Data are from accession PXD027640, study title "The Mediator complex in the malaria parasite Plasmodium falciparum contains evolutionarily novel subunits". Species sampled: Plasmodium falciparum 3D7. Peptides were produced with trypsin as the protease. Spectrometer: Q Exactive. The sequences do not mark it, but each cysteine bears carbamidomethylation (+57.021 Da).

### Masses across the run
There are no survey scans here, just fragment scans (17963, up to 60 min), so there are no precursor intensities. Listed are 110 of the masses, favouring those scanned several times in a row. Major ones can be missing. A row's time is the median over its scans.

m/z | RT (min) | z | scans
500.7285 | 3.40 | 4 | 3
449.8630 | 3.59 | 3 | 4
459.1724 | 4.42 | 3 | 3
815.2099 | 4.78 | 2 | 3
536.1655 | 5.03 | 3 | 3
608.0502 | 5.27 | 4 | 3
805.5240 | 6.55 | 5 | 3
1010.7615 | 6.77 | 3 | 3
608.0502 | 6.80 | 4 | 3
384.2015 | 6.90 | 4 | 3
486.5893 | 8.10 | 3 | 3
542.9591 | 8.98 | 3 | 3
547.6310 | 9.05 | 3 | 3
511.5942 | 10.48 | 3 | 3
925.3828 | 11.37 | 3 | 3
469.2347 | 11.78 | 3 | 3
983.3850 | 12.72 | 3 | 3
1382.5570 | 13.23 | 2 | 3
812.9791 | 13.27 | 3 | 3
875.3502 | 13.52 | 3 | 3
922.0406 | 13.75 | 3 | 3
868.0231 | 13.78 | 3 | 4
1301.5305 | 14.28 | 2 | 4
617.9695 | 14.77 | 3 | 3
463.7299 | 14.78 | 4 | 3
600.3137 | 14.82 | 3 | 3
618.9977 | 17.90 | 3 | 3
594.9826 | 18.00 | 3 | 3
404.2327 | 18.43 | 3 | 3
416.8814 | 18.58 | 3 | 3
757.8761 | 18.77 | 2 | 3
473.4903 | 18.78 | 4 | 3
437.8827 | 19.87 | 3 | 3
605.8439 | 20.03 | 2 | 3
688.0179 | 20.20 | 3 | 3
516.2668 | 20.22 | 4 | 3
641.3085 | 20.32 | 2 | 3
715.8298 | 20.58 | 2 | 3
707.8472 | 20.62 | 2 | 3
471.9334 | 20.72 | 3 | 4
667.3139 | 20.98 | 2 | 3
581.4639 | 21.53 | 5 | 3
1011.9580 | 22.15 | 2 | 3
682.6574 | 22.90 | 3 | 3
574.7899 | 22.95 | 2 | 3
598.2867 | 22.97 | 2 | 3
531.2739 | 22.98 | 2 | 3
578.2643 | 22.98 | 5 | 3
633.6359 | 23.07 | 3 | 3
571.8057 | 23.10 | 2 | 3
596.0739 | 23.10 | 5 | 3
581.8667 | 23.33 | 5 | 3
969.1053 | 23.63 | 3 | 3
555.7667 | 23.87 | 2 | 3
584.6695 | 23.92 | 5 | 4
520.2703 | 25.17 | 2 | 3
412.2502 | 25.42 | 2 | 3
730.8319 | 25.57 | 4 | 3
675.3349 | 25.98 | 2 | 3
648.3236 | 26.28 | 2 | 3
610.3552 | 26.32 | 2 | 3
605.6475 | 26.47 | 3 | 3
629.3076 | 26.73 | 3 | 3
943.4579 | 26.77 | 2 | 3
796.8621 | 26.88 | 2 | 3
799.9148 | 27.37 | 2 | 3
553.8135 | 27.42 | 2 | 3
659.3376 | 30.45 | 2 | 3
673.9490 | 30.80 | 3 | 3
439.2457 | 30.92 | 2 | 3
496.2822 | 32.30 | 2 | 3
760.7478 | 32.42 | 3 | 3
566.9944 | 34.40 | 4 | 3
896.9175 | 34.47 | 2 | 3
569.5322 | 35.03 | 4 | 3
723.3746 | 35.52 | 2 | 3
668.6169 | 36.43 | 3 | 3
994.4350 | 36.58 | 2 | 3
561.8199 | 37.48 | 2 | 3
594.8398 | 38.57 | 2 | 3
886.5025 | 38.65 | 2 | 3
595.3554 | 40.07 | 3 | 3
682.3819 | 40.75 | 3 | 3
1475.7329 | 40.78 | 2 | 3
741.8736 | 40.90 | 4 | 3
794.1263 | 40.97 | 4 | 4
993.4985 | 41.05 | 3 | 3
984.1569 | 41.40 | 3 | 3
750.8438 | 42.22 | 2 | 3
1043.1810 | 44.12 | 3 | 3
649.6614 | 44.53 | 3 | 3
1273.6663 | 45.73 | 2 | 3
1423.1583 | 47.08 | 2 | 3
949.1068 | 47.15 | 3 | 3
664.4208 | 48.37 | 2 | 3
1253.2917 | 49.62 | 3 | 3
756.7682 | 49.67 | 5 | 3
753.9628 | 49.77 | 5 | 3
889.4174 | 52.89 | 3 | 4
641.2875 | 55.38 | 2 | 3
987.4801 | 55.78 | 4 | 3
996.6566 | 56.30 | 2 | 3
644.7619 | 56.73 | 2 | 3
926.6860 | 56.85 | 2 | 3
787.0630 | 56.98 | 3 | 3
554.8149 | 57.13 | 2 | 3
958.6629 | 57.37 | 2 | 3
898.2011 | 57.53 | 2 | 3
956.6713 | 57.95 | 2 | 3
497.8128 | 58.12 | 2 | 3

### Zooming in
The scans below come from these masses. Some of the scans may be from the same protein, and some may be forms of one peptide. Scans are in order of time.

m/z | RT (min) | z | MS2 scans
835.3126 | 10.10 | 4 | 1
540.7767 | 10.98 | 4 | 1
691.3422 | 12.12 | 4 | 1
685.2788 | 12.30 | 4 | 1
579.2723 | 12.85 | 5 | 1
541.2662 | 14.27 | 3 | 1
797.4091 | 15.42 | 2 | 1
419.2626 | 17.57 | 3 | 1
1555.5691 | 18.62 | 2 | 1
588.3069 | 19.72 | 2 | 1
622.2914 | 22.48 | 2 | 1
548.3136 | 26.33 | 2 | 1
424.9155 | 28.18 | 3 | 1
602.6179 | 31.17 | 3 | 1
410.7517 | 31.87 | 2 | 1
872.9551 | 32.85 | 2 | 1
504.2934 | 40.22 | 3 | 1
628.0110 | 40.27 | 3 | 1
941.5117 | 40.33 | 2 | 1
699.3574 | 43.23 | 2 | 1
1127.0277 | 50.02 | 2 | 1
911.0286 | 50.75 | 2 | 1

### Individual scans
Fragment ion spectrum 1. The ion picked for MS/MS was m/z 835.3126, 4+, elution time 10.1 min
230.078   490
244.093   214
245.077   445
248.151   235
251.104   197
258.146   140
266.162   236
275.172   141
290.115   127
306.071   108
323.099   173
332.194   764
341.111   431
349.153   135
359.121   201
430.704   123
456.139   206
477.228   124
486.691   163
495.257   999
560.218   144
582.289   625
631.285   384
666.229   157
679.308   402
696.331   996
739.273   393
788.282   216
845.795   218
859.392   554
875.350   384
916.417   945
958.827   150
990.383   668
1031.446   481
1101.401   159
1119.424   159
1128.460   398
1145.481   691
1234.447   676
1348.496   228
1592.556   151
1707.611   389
Interpreted peaks: y2 = 275.172; y3 = 332.194; y4 = 495.257; y5 = 582.289; y6 = 696.331; y7 = 859.392; y8 = 916.417; y9 = 1031.446; y10 = 1145.481; b2 = 266.162; b5 = 631.285; b7 = 875.350; b8 = 990.383; b9 = 1119.424; b9++ = 560.218; b10 = 1234.447; b11 = 1348.496; b12++ = 739.273; b13 = 1592.556; y2-NH3 = 258.146; y6-NH3 = 679.308; y10-NH3 = 1128.460; b2-H2O = 248.151; b8-H2O++ = 486.691; DN internal = 230.078; NE internal = 244.093; DE internal = 245.077; YS internal = 251.104; EDN-H2O internal = 341.111; YGQ internal = 349.153; EDN internal = 359.121
Top candidate: HKYSDEDDEDNEDNEDNENDGYNSYGQK
Confidence: 0.99
Source protein: Surface-related antigen SRA (PF3D7_1431400, Q8ILF1)

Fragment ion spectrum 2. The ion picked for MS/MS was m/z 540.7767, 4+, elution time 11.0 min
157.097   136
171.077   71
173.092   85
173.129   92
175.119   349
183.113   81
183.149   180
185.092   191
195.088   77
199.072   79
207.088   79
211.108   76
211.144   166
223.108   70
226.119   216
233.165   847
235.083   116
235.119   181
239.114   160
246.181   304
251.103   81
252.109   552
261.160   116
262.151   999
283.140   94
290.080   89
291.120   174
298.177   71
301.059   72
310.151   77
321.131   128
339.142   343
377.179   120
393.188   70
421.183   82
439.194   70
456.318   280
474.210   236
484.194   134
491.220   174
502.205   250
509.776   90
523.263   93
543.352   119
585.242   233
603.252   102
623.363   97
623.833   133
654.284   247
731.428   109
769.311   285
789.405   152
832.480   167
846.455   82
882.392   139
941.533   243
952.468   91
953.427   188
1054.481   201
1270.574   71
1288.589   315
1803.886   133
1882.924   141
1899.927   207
Interpreted peaks: y1 = 175.119; y2 = 262.151; y3 = 377.179; y4 = 491.220; y5 = 654.284; y6 = 769.311; y7 = 882.392; y8 = 953.427; y9 = 1054.481; y11 = 1288.589; y17 = 1899.927; b2 = 261.160; y11-H2O = 1270.574; a2 = 233.165; HTA internal = 310.151
Top candidate: LFPSGNKKPHTAIDYNDSR
Confidence: 0.99
Source protein: protein disulfide-isomerase (PF3D7_1134100, Q8II23)

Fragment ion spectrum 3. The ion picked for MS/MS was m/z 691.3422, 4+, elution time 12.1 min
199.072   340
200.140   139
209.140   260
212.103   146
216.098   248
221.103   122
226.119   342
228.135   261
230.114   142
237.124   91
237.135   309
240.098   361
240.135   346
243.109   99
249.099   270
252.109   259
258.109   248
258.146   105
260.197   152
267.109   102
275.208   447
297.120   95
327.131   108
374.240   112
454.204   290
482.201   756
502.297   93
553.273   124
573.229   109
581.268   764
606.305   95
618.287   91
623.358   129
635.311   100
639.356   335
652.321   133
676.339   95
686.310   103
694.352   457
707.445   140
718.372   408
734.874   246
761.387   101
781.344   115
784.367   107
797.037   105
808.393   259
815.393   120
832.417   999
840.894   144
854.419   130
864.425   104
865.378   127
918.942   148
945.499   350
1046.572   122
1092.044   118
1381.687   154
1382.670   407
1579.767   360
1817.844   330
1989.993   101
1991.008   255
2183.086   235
Interpreted peaks: y2 = 260.197; y3 = 374.240; y4 = 502.297; y6 = 718.372; y7 = 832.417; y8 = 945.499; y10++ = 606.305; y12++ = 734.874; y16+++ = 652.321; b4 = 482.201; b5 = 581.268; b6 = 694.352; b7 = 808.393; b14++ = 840.894; b15 = 1817.844; b20+++ = 797.037; y7-NH3 = 815.393; y13-NH3 = 1579.767; y14-H2O++ = 854.419; y15-NH3++ = 918.942; b2-H2O = 199.072; b3-H2O = 327.131; b6-H2O = 676.339; a4 = 454.204; a5 = 553.273; LN-CO internal = 200.140; HV-CO internal = 209.140; TQ-H2O internal = 212.103; NT internal = 216.098; LN internal = 228.135; TQ internal = 230.114; HV internal = 237.135; QE-H2O internal = 240.098; KE-H2O internal = 240.135; QN internal = 243.109; EH-H2O internal = 249.099; QE internal = 258.109; KE internal = 258.146; EH internal = 267.109
Top candidate: DTQHVLNTQEQKEEHINSEQNIK
Confidence: 0.99
Source protein: RNA-binding protein, putative (PF3D7_0723900, Q8IBL4)

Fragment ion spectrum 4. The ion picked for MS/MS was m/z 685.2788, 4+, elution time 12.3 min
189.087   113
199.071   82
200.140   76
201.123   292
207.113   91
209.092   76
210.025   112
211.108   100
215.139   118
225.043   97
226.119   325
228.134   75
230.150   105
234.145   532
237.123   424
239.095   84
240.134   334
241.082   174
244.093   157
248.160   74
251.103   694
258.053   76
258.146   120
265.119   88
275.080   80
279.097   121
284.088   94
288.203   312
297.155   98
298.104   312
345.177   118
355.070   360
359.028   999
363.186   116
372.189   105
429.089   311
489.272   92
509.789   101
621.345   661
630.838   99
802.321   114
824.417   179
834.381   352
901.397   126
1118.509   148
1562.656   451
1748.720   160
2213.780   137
Interpreted peaks: y2 = 234.145; y3 = 363.186; y7 = 834.381; y9 = 1118.509; y13 = 1562.656; y15 = 1748.720; b4 = 372.189; b8 = 802.321; y3-H2O = 345.177; b3-H2O = 297.155; GEG internal = 244.093
Top candidate: GKEGDEGEGEGEGEEEFHNEEVESK selected as M+2
Confidence: 0.90
Source protein: Surface-related antigen SRA (PF3D7_1431400, Q8ILF1)

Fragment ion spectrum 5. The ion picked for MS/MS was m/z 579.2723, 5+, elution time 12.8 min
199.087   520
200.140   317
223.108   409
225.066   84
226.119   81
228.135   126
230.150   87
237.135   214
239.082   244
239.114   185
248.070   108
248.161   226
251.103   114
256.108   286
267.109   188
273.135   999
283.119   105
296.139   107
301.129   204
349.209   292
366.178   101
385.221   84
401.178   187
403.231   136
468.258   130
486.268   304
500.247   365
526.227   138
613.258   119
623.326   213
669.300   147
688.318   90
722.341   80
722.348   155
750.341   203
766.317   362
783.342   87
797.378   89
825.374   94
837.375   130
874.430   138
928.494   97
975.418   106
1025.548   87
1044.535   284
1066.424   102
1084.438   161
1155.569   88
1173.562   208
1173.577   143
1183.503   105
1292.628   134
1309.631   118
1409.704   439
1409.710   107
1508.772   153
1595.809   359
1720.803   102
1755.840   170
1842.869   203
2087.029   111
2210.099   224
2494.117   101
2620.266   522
Interpreted peaks: no ion series assigned
Top candidate: no peptide assigned

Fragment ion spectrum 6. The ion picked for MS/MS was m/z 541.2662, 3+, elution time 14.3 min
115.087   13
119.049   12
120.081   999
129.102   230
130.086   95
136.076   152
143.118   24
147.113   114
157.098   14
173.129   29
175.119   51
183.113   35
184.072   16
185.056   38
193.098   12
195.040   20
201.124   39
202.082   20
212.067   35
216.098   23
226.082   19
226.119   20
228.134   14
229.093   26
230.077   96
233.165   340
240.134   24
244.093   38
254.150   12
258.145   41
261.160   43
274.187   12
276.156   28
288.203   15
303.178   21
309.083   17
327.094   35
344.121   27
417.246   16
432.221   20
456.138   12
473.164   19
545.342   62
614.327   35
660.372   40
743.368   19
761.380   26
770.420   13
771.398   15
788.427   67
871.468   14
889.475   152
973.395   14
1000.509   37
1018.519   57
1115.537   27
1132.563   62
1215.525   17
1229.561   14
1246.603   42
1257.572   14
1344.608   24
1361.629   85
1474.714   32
Interpreted peaks: y1 = 147.113; y2 = 276.156; y4 = 545.342; y5 = 660.372; y6 = 788.427; y7 = 889.475; y8 = 1018.519; y9 = 1132.563; y10 = 1246.603; y11 = 1361.629; y12 = 1474.714; b2 = 261.160; y1-H2O = 129.102; y1-NH3 = 130.086; y2-H2O = 258.145; y6-H2O = 770.420; y6-NH3 = 771.398; y7-H2O = 871.468; y8-H2O = 1000.509; y9-NH3 = 1115.537; y11-NH3 = 1344.608; a2 = 233.165; DN-CO internal = 202.082; NE-CO internal = 216.098; NE-H2O internal = 226.082; NN internal = 229.093; DN internal = 230.077; NE internal = 244.093; DNN internal = 344.121; DNNE internal = 473.164; imm(F) = 120.081
Top candidate: FLDNNETQDRLEK
Confidence: 0.99
Source protein: RNA-binding protein, putative (PF3D7_0723900, Q8IBL4)

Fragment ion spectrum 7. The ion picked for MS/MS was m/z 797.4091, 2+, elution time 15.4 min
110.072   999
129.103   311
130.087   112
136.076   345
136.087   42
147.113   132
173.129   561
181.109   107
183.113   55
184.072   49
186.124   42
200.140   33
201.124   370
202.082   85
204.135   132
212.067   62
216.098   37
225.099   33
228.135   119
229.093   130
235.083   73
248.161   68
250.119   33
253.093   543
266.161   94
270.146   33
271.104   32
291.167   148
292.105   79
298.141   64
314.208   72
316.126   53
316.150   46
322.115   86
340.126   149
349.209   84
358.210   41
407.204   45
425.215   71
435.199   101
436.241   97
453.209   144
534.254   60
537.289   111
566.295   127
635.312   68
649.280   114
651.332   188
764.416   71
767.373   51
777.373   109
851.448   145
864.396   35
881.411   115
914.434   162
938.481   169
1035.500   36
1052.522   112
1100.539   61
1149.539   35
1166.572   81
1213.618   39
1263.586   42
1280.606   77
Interpreted peaks: y1 = 147.113; y2 = 248.161; y3 = 349.209; y4 = 436.241; y5 = 537.289; y6 = 651.332; y7 = 764.416; y8 = 851.448; y9 = 938.481; y10 = 1052.522; y11 = 1166.572; y12 = 1280.606; b2 = 201.124; b3 = 314.208; y1-H2O = 129.103; y1-NH3 = 130.087; y10-NH3 = 1035.500; y11-NH3 = 1149.539; y12-NH3 = 1263.586; b2-H2O = 183.113; a2 = 173.129; NNS internal = 316.126
Top candidate: SILNNNSSINTSTTK
Confidence: 0.99
Source protein: Surface-related antigen SRA (PF3D7_1431400, Q8ILF1)
Likely also present: HDSILSNNYELSVHKDNESGK [z=3] - y2 = 204.135; b2 = 253.093; y3 = 291.167; b3 = 340.126; b4 = 453.209; y5 = 534.254; b5 = 566.295; y6 = 649.280; b7 = 767.373; y7 = 777.373; b8 = 881.411; y8 = 914.434; y10 = 1100.539; y11 = 1213.618

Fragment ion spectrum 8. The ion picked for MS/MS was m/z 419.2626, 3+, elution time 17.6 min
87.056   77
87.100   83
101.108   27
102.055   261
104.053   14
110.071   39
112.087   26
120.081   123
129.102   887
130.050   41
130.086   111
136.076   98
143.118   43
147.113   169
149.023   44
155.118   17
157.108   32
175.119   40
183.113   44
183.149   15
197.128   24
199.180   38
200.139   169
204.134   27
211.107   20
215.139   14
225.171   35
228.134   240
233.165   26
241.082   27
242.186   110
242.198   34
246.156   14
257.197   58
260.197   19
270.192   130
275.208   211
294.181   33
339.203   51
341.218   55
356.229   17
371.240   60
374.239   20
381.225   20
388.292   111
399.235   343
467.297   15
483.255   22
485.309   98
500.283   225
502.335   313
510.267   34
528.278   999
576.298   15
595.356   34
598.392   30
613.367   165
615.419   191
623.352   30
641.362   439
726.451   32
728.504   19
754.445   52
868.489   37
Interpreted peaks: y1 = 147.113; y2 = 275.208; y3 = 388.292; y4 = 502.335; y5 = 615.419; y6 = 728.504; b2 = 270.192; b3 = 399.235; b4 = 528.278; b5 = 641.362; b6 = 754.445; b7 = 868.489; y1-H2O = 129.102; y1-NH3 = 130.086; y2-H2O = 257.197; y4-NH3 = 485.309; y5-NH3 = 598.392; b3-H2O = 381.225; b4-H2O = 510.267; b5-H2O = 623.352; a2 = 242.198; a3 = 371.240; a4 = 500.283; a5 = 613.367; a6 = 726.451; LN-CO internal = 200.139; LN internal = 228.134; LK internal = 242.186; LLN internal = 341.218; NLK internal = 356.229; imm(N) = 87.056; imm(K) = 101.108; imm(E) = 102.055; imm(R-NH3) = 112.087
Top candidate: RLEELLNLKK
Confidence: 0.99
Source protein: protein disulfide-isomerase (PF3D7_1134100, Q8II23)

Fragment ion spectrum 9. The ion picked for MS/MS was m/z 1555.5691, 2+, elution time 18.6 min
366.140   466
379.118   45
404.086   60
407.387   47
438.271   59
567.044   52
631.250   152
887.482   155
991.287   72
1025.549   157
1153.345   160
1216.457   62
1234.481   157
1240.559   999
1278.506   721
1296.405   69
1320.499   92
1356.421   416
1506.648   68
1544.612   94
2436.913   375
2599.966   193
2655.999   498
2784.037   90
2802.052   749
Interpreted peaks: no ion series assigned
Top candidate: none found

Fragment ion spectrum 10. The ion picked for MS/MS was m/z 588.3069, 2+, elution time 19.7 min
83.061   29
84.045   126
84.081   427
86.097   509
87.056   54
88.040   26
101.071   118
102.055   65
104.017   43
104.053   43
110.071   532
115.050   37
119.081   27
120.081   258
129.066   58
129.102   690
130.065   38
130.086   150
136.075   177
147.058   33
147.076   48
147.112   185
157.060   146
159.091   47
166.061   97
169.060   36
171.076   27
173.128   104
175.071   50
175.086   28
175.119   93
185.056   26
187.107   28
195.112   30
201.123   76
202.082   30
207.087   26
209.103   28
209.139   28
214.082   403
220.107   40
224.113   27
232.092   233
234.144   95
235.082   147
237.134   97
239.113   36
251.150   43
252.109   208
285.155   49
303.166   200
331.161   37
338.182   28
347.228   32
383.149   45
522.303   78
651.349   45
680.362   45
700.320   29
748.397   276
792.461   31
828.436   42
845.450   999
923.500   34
Interpreted peaks: y1 = 147.112; y2 = 234.144; y3 = 347.228; y7 = 792.461; y8 = 923.500; b2 = 252.109; b3 = 383.149; b6 = 700.320; y1-H2O = 129.102; y1-NH3 = 130.086; b2-NH3 = 235.082; a1 = 87.056; a2 = 224.113; imm(Q-NH3) = 84.045; imm(K-NH3) = 84.081; imm(L/I) = 86.097; imm(Q) = 101.071; imm(M) = 104.053; imm(H) = 110.071; imm(F) = 120.081
Top candidate: NHMFGIQISK selected as M+1
Confidence: 0.99
Source protein: RNA-binding protein, putative (PF3D7_0723900, Q8IBL4)

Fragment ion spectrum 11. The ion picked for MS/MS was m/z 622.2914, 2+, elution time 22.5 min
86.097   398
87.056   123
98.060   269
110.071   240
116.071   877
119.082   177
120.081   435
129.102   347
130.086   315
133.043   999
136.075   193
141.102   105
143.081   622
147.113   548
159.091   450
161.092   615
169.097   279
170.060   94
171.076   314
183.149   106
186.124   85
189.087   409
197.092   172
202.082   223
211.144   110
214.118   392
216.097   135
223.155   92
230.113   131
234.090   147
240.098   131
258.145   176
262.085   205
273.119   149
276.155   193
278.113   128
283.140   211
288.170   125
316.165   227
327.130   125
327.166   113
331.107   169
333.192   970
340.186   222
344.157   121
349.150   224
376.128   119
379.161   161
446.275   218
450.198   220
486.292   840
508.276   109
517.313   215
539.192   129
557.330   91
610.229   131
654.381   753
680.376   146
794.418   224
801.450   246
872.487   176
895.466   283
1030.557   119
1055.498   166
Interpreted peaks: y1 = 147.113; y2 = 333.192; y3 = 446.275; y4 = 517.313; y5 = 680.376; y6 = 794.418; y7 = 895.466; y8 = 1055.498; b2 = 189.087; y1-H2O = 129.102; y1-NH3 = 130.086; y2-NH3 = 316.165; b2-H2O = 171.076; b3-H2O = 331.107; a2 = 161.092; NYA internal = 349.150; CTN internal = 376.128; TNY internal = 379.161; TNYA internal = 450.198; CTNY internal = 539.192; imm(L/I) = 86.097; imm(N) = 87.056; imm(C(cam)) = 133.043; imm(Y) = 136.075; imm(W) = 159.091
Top candidate: STCTNYAIWK
Confidence: 0.99
Source protein: RNA-binding protein, putative (PF3D7_0723900, Q8IBL4)

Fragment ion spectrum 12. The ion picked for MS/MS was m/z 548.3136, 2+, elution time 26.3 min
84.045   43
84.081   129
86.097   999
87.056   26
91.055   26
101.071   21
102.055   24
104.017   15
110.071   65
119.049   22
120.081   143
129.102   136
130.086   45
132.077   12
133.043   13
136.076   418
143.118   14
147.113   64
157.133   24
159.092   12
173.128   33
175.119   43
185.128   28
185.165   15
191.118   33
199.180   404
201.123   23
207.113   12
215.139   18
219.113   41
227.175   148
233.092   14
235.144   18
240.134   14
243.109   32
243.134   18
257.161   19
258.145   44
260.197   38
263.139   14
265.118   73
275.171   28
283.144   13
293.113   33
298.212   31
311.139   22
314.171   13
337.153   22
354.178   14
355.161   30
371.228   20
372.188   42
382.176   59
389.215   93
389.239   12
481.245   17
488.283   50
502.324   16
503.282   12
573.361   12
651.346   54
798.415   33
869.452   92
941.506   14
Interpreted peaks: y1 = 147.113; y2 = 275.171; y3 = 389.215; y4 = 488.283; y5 = 651.346; y6 = 798.415; y7 = 869.452; b2 = 227.175; b3 = 298.212; y1-H2O = 129.102; y1-NH3 = 130.086; y2-H2O = 257.161; y2-NH3 = 258.145; y3-NH3 = 372.188; a2 = 199.180; IA-CO internal = 157.133; IA internal = 185.128; AF-CO internal = 191.118; AF internal = 219.113; YV-CO internal = 235.144; NQ internal = 243.109; YV internal = 263.139; FY-CO internal = 283.144; FY internal = 311.139; AFY internal = 382.176; AFYV internal = 481.245; imm(Q-NH3) = 84.045; imm(K-NH3) = 84.081; imm(L/I) = 86.097; imm(N) = 87.056; imm(Q) = 101.071; imm(F) = 120.081; imm(Y) = 136.076
Top candidate: IIAFYVNQK
Confidence: 0.99
Source protein: RNA-binding protein, putative (PF3D7_0723900, Q8IBL4)

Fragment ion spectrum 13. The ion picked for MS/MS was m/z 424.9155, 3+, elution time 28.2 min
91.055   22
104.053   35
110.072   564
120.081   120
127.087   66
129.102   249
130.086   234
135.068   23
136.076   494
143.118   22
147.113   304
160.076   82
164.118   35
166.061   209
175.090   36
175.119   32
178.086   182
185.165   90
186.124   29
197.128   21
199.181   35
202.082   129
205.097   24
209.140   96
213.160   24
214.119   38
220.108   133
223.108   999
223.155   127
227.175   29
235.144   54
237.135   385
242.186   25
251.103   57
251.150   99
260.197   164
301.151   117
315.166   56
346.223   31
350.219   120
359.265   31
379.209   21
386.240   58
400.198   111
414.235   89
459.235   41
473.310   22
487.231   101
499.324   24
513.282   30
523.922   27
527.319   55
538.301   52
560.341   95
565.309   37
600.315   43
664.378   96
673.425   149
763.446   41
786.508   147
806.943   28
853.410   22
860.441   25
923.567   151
Interpreted peaks: y1 = 147.113; y2 = 260.197; y3 = 359.265; y4 = 473.310; y5 = 560.341; y6 = 673.425; y7 = 786.508; y8 = 923.567; b2 = 251.103; b4 = 487.231; b5 = 600.315; y1-H2O = 129.102; y1-NH3 = 130.086; y2-H2O = 242.186; a2 = 223.108; a4 = 459.235; VI-CO internal = 185.165; NV-CO internal = 186.124; IL-CO internal = 199.181; SN internal = 202.082; VH-CO internal = 209.140; VI internal = 213.160; NV internal = 214.119; HI-CO internal = 223.155; IL internal = 227.175; VH internal = 237.135; HI internal = 251.150; SNV internal = 301.151; LSN internal = 315.166; VHI internal = 350.219; YVH internal = 400.198; LSNV internal = 414.235; YVHI internal = 513.282; imm(H) = 110.072; imm(Y) = 136.076
Top candidate: SYVHILSNVIK
Confidence: 0.99
Source protein: protein disulfide-isomerase (PF3D7_1134100, Q8II23)

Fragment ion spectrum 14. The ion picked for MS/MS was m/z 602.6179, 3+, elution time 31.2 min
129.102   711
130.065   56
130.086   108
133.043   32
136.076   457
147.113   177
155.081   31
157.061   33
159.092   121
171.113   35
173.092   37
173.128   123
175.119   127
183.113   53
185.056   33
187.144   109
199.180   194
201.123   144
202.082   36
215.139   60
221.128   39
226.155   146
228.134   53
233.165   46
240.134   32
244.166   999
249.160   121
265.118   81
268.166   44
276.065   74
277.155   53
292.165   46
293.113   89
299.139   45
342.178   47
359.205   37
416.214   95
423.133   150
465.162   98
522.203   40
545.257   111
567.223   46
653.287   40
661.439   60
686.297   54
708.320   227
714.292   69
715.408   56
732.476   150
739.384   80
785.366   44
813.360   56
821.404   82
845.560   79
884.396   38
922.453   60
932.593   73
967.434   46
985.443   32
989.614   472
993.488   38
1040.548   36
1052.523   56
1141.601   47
Interpreted peaks: y1 = 147.113; y2 = 244.166; y4 = 416.214; y5 = 545.257; y6 = 708.320; y7 = 821.404; y8 = 922.453; y9 = 993.488; b2 = 292.165; b4 = 567.223; b5 = 714.292; b6 = 813.360; b7 = 884.396; b8 = 985.443; y1-H2O = 129.102; y1-NH3 = 130.086; y2-H2O = 226.155; b8-H2O = 967.434; a5 = 686.297; a6 = 785.366; CDF internal = 423.133; YEGD internal = 465.162; CDFV internal = 522.203; imm(C(cam)) = 133.043; imm(Y) = 136.076
Top candidate: YKCDFVATLYEGDPK
Confidence: 0.99
Source protein: RNA-binding protein, putative (PF3D7_0723900, Q8IBL4)

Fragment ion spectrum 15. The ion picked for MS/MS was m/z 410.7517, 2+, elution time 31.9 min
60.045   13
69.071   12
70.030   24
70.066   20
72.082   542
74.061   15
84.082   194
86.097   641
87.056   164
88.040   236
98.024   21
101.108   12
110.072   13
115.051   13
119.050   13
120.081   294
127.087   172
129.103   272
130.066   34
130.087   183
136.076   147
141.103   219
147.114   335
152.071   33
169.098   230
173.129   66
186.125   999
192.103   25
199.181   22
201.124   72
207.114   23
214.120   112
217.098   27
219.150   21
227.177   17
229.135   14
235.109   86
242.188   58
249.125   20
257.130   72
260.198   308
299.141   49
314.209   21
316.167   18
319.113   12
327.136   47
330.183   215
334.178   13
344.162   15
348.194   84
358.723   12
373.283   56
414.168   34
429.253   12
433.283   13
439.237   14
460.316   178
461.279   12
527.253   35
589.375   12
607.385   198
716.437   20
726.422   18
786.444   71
Interpreted peaks: y1 = 147.114; y2 = 260.198; y3 = 373.283; y4 = 460.316; y5 = 607.385; b2 = 214.120; y1-H2O = 129.103; y1-NH3 = 130.087; y2-H2O = 242.188; y5-H2O = 589.375; b3-NH3 = 344.162; a1 = 87.056; a2 = 186.125; SI-CO internal = 173.129; IL-CO internal = 199.181; SI internal = 201.124; FS-CO internal = 207.114; FS-H2O internal = 217.098; IL internal = 227.177; FS internal = 235.109; SIL internal = 314.209; VFS-H2O internal = 316.167; FSI-H2O internal = 330.183; VFS internal = 334.178; FSI internal = 348.194; FSIL internal = 461.279; imm(S) = 60.045; imm(V) = 72.082; imm(K-NH3) = 84.082; imm(L/I) = 86.097; imm(K) = 101.108; imm(F) = 120.081
Top candidate: NVFSILK
Confidence: 0.99
Source protein: protein disulfide-isomerase (PF3D7_1134100, Q8II23)

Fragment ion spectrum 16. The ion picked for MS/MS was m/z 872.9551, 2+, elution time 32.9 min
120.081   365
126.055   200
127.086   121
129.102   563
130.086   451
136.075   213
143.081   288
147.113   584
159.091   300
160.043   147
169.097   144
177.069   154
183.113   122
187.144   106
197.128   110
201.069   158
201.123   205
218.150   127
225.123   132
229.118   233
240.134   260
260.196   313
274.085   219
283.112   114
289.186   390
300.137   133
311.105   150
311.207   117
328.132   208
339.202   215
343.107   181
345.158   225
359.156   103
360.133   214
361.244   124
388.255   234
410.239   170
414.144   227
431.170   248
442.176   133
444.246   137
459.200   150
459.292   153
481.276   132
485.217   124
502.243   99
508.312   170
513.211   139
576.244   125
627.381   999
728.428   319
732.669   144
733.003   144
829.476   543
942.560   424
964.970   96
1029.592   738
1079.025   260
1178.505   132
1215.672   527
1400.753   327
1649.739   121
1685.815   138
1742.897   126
Interpreted peaks: no ion series assigned
Top candidate: not identified

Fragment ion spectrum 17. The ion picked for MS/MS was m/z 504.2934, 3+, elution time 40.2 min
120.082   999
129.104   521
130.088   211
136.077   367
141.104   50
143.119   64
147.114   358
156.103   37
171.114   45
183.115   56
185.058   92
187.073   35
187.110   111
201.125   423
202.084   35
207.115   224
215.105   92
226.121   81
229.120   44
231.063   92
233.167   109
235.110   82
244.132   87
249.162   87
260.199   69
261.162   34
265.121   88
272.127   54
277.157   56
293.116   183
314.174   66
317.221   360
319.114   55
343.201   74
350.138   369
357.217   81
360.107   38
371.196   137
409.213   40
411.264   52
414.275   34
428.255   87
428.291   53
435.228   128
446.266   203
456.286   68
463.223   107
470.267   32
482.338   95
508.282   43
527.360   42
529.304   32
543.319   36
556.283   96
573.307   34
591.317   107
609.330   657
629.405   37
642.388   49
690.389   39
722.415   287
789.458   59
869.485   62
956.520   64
Interpreted peaks: y1 = 147.114; y2 = 260.199; y3 = 317.221; y4 = 446.266; y5 = 609.330; y6 = 722.415; y7 = 869.485; y8 = 956.520; b3 = 357.217; b4 = 456.286; b6 = 642.388; b7 = 789.458; y1-H2O = 129.104; y1-NH3 = 130.088; y4-H2O = 428.255; y5-H2O = 591.317; y12-H2O++ = 690.389; a4 = 428.291; GI-CO internal = 143.119; GI internal = 171.114; EG internal = 187.073; VS internal = 187.110; SF-CO internal = 207.115; DV internal = 215.105; FI-CO internal = 233.167; SF internal = 235.110; KD internal = 244.132; IY-CO internal = 249.162; FI internal = 261.162; YE-CO internal = 265.121; IY internal = 277.157; YE internal = 293.116; DVV internal = 314.174; KDV internal = 343.201; YEG internal = 350.138; IYEG internal = 463.223; imm(F) = 120.082; imm(Y) = 136.077
Top candidate: IKDVVSFIYEGIK
Confidence: 0.90
Source protein: protein disulfide-isomerase (PF3D7_1134100, Q8II23)

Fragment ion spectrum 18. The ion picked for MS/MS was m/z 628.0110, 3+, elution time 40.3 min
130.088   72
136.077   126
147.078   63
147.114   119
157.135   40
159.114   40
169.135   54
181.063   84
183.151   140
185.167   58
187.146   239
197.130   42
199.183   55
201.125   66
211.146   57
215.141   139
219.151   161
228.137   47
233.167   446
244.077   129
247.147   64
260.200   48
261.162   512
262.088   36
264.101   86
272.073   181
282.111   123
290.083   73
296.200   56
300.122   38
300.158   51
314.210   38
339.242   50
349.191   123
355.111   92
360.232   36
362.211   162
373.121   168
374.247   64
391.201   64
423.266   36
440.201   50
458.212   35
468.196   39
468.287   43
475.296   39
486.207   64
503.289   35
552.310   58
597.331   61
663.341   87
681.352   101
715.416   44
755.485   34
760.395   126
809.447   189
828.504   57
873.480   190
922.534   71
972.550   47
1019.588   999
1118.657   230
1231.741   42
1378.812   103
Interpreted peaks: y1 = 147.114; y2 = 260.200; y3 = 423.266; y4 = 552.310; y5 = 681.352; y6 = 809.447; y7 = 922.534; y8 = 1019.588; y9 = 1118.657; y10 = 1231.741; y11 = 1378.812; b2 = 290.083; y1-NH3 = 130.088; y5-H2O = 663.341; b2-H2O = 272.073; b3-H2O = 373.121; b4-H2O = 486.207; a2 = 262.088; PIK internal = 339.242; FIV internal = 360.232; TIF internal = 362.211; IFI internal = 374.247; PIKE internal = 468.287; TIFI internal = 475.296; PIKEE internal = 597.331; PIKEEY internal = 760.395; imm(Y) = 136.077
Top candidate: ECTIFIVPIKEEYLK
Confidence: 0.90
Source protein: RNA-binding protein, putative (PF3D7_0723900, Q8IBL4)

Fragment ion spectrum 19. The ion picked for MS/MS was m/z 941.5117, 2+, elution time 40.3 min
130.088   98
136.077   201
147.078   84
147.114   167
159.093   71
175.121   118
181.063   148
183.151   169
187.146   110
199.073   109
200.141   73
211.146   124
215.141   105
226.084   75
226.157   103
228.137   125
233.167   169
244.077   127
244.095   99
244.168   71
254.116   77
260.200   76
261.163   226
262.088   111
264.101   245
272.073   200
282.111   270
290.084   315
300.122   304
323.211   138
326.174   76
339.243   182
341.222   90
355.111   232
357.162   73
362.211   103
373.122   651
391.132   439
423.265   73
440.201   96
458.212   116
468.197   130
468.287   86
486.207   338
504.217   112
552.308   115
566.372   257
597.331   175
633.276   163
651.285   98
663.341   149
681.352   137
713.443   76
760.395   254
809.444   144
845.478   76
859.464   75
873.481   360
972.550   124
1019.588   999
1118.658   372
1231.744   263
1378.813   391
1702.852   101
The same neutral mass as scan 18, at another charge and at about the same time. Shared peaks include scan 18's y3, y4, y5, y6, y8, y9, y10 and y11.
Interpreted peaks: y1 = 147.114; y2 = 260.200; y3 = 423.265; y4 = 552.308; y5 = 681.352; y6 = 809.444; y8 = 1019.588; y9 = 1118.658; y10 = 1231.744; y11 = 1378.813; b2 = 290.084; b3 = 391.132; b4 = 504.217; b5 = 651.285; y1-NH3 = 130.088; y5-H2O = 663.341; b2-H2O = 272.073; b3-H2O = 373.122; b4-H2O = 486.207; b5-H2O = 633.276; a2 = 262.088; PI-CO internal = 183.151; TI-CO internal = 187.146; PI internal = 211.146; TI internal = 215.141; IF-CO internal = 233.167; IF internal = 261.163; PIK internal = 339.243; TIF internal = 362.211; PIKE internal = 468.287; PIKEE internal = 597.331; PIKEEY internal = 760.395; imm(Y) = 136.077
Top candidate: ECTIFIVPIKEEYLK
Confidence: 0.90
Source protein: RNA-binding protein, putative (PF3D7_0723900, Q8IBL4)

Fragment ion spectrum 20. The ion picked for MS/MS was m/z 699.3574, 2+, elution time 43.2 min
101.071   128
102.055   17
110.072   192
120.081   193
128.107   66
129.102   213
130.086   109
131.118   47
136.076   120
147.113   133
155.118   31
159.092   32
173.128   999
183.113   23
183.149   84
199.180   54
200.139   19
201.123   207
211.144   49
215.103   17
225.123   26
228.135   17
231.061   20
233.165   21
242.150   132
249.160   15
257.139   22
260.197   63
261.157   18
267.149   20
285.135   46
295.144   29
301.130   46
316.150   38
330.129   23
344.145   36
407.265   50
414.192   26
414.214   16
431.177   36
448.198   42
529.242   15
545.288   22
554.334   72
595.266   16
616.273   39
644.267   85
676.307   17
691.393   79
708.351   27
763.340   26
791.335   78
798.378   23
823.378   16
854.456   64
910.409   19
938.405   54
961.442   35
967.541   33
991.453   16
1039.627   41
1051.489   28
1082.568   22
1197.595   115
Interpreted peaks: y1 = 147.113; y2 = 260.197; y3 = 407.265; y4 = 554.334; y5 = 691.393; y6 = 854.456; y7 = 967.541; y8 = 1082.568; y9 = 1197.595; b2 = 201.123; b3 = 316.150; b4 = 431.177; b8 = 991.453; y1-H2O = 129.102; y1-NH3 = 130.086; b2-H2O = 183.113; a2 = 173.128; VD internal = 215.103; DD internal = 231.061; HF-CO internal = 257.139; FF-CO internal = 267.149; HF internal = 285.135; FF internal = 295.144; YH internal = 301.130; VDD internal = 330.129; DDL internal = 344.145; LYH internal = 414.214; YHF internal = 448.198; DLYH internal = 529.242; HFFL internal = 545.288; YHFF internal = 595.266; imm(H) = 110.072; imm(F) = 120.081; imm(Y) = 136.076
Top candidate: TVDDLYHFFLK
Confidence: 0.99
Source protein: protein disulfide-isomerase (PF3D7_1134100, Q8II23)

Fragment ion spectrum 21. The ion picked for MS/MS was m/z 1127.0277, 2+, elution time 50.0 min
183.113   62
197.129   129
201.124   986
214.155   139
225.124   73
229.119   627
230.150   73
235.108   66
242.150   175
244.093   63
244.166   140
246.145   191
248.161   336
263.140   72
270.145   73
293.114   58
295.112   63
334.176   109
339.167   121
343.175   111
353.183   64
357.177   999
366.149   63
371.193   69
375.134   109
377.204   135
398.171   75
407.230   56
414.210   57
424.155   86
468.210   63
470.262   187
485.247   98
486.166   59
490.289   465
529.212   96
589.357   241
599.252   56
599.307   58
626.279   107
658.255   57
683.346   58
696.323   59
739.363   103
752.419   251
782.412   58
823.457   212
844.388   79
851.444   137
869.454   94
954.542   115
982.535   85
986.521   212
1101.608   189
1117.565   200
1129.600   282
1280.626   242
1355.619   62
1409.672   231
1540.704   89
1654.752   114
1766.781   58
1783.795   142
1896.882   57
Interpreted peaks: y2 = 248.161; y3 = 377.204; y4 = 490.289; y5 = 589.357; y6 = 752.419; y7 = 823.457; y8 = 986.521; y9 = 1117.565; y10 = 1280.626; y11 = 1409.672; y12 = 1540.704; y13 = 1654.752; y14 = 1783.795; y15 = 1896.882; b2 = 229.119; b3 = 357.177; b4 = 470.262; b5 = 599.307; b7 = 844.388; y2-H2O = 230.150; y14-NH3 = 1766.781; b3-H2O = 339.167; b6-NH3 = 696.323; a2 = 201.124; LQ-CO internal = 214.155; YA internal = 235.108; LQ internal = 242.150; EN internal = 244.093; YV internal = 263.140; EY internal = 293.114; YM internal = 295.112; AYV internal = 334.176; QIE-H2O internal = 353.183; MYA internal = 366.149; QIE internal = 371.193; ENM internal = 375.134; YAY internal = 398.171; MEY internal = 424.155; YMYA internal = 529.212
Top candidate: DLQIENMEYMYAYVLETK
Confidence: 0.99
Source protein: RNA-binding protein, putative (PF3D7_0723900, Q8IBL4)

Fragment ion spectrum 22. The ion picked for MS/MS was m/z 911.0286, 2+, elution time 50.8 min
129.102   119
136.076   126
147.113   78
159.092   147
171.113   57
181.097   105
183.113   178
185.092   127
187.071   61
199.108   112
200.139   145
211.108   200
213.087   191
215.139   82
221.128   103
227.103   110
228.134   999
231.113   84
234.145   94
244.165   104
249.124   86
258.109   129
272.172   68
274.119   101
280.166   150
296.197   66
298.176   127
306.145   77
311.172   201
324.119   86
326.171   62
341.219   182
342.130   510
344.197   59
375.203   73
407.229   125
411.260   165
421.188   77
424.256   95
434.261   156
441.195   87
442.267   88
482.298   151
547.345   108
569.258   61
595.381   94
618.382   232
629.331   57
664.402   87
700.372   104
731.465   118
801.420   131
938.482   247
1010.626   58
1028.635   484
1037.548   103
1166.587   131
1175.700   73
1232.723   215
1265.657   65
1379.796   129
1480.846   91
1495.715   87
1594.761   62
Interpreted peaks: y1 = 147.113; y2 = 234.145; y4 = 434.261; y5 = 547.345; y6 = 618.382; y7 = 731.465; y10 = 1028.635; y11 = 1175.700; y12 = 1232.723; y13 = 1379.796; y14 = 1480.846; b2 = 228.134; b3 = 341.219; b4 = 442.267; y1-H2O = 129.102; y10-H2O = 1010.626; b2-NH3 = 211.108; b4-H2O = 424.256; b6-NH3 = 629.331; a2 = 200.139; PT-CO internal = 171.113; PT-H2O internal = 181.097; PT internal = 199.108; LT internal = 215.139; TF-CO internal = 221.128; TF-H2O internal = 231.113; TF internal = 249.124; PTV-H2O internal = 280.166; PTV internal = 298.176; TFG internal = 306.145; PTVI internal = 411.260; PTVIA internal = 482.298; PTVIAL internal = 595.381
Top candidate: LNLTFGFPTVIALSLSK
Confidence: 0.99
Source protein: protein disulfide-isomerase (PF3D7_1134100, Q8II23)

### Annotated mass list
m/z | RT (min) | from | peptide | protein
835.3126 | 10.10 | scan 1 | HKYSDEDDEDNEDNEDNENDGYNSYGQK | Surface-related antigen SRA (Q8ILF1)
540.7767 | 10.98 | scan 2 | LFPSGNKKPHTAIDYNDSR | protein disulfide-isomerase (Q8II23)
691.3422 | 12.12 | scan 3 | DTQHVLNTQEQKEEHINSEQNIK | RNA-binding protein, putative (Q8IBL4)
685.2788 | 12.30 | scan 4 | GKEGDEGEGEGEGEEEFHNEEVESK selected as M+2 | Surface-related antigen SRA (Q8ILF1)
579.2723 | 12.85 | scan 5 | unknown | -
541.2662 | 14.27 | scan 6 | FLDNNETQDRLEK | RNA-binding protein, putative (Q8IBL4)
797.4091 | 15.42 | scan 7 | SILNNNSSINTSTTK | Surface-related antigen SRA (Q8ILF1)
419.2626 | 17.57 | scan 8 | RLEELLNLKK | protein disulfide-isomerase (Q8II23)
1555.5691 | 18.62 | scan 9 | unknown | -
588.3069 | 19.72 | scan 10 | NHMFGIQISK selected as M+1 | RNA-binding protein, putative (Q8IBL4)
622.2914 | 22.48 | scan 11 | STCTNYAIWK | RNA-binding protein, putative (Q8IBL4)
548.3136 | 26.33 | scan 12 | IIAFYVNQK | RNA-binding protein, putative (Q8IBL4)
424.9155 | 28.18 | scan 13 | SYVHILSNVIK | protein disulfide-isomerase (Q8II23)
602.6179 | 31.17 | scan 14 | YKCDFVATLYEGDPK | RNA-binding protein, putative (Q8IBL4)
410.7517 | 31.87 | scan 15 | NVFSILK | protein disulfide-isomerase (Q8II23)
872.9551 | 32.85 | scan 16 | unknown | -
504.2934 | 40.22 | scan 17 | IKDVVSFIYEGIK | protein disulfide-isomerase (Q8II23)
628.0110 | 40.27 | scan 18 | ECTIFIVPIKEEYLK | RNA-binding protein, putative (Q8IBL4)
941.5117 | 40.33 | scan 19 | ECTIFIVPIKEEYLK | RNA-binding protein, putative (Q8IBL4)
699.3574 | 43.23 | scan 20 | TVDDLYHFFLK | protein disulfide-isomerase (Q8II23)
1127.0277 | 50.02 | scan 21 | DLQIENMEYMYAYVLETK | RNA-binding protein, putative (Q8IBL4)
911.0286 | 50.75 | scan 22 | LNLTFGFPTVIALSLSK | protein disulfide-isomerase (Q8II23)

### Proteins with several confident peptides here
- Scans 1, 4 and 7: 3 peptides of Surface-related antigen SRA (PF3D7_1431400, Q8ILF1). These scans cover residues 491-505, 518-545 and 686-710 of its 990 residues.
- Scans 2, 8, 13, 15, 17, 20 and 22: 7 peptides of protein disulfide-isomerase (PF3D7_1134100, Q8II23). These scans cover residues 39-48, 125-137, 245-274, 318-328 and 352-375 of its 423 residues.
- Scans 3, 6, 10, 11, 12, 14, 18, 19 and 21: 8 peptides of RNA-binding protein, putative (PF3D7_0723900, Q8IBL4). These scans cover residues 680-702, 912-921, 948-960, 1102-1125, 1148-1157 and 1188-1220 of its 1222 residues.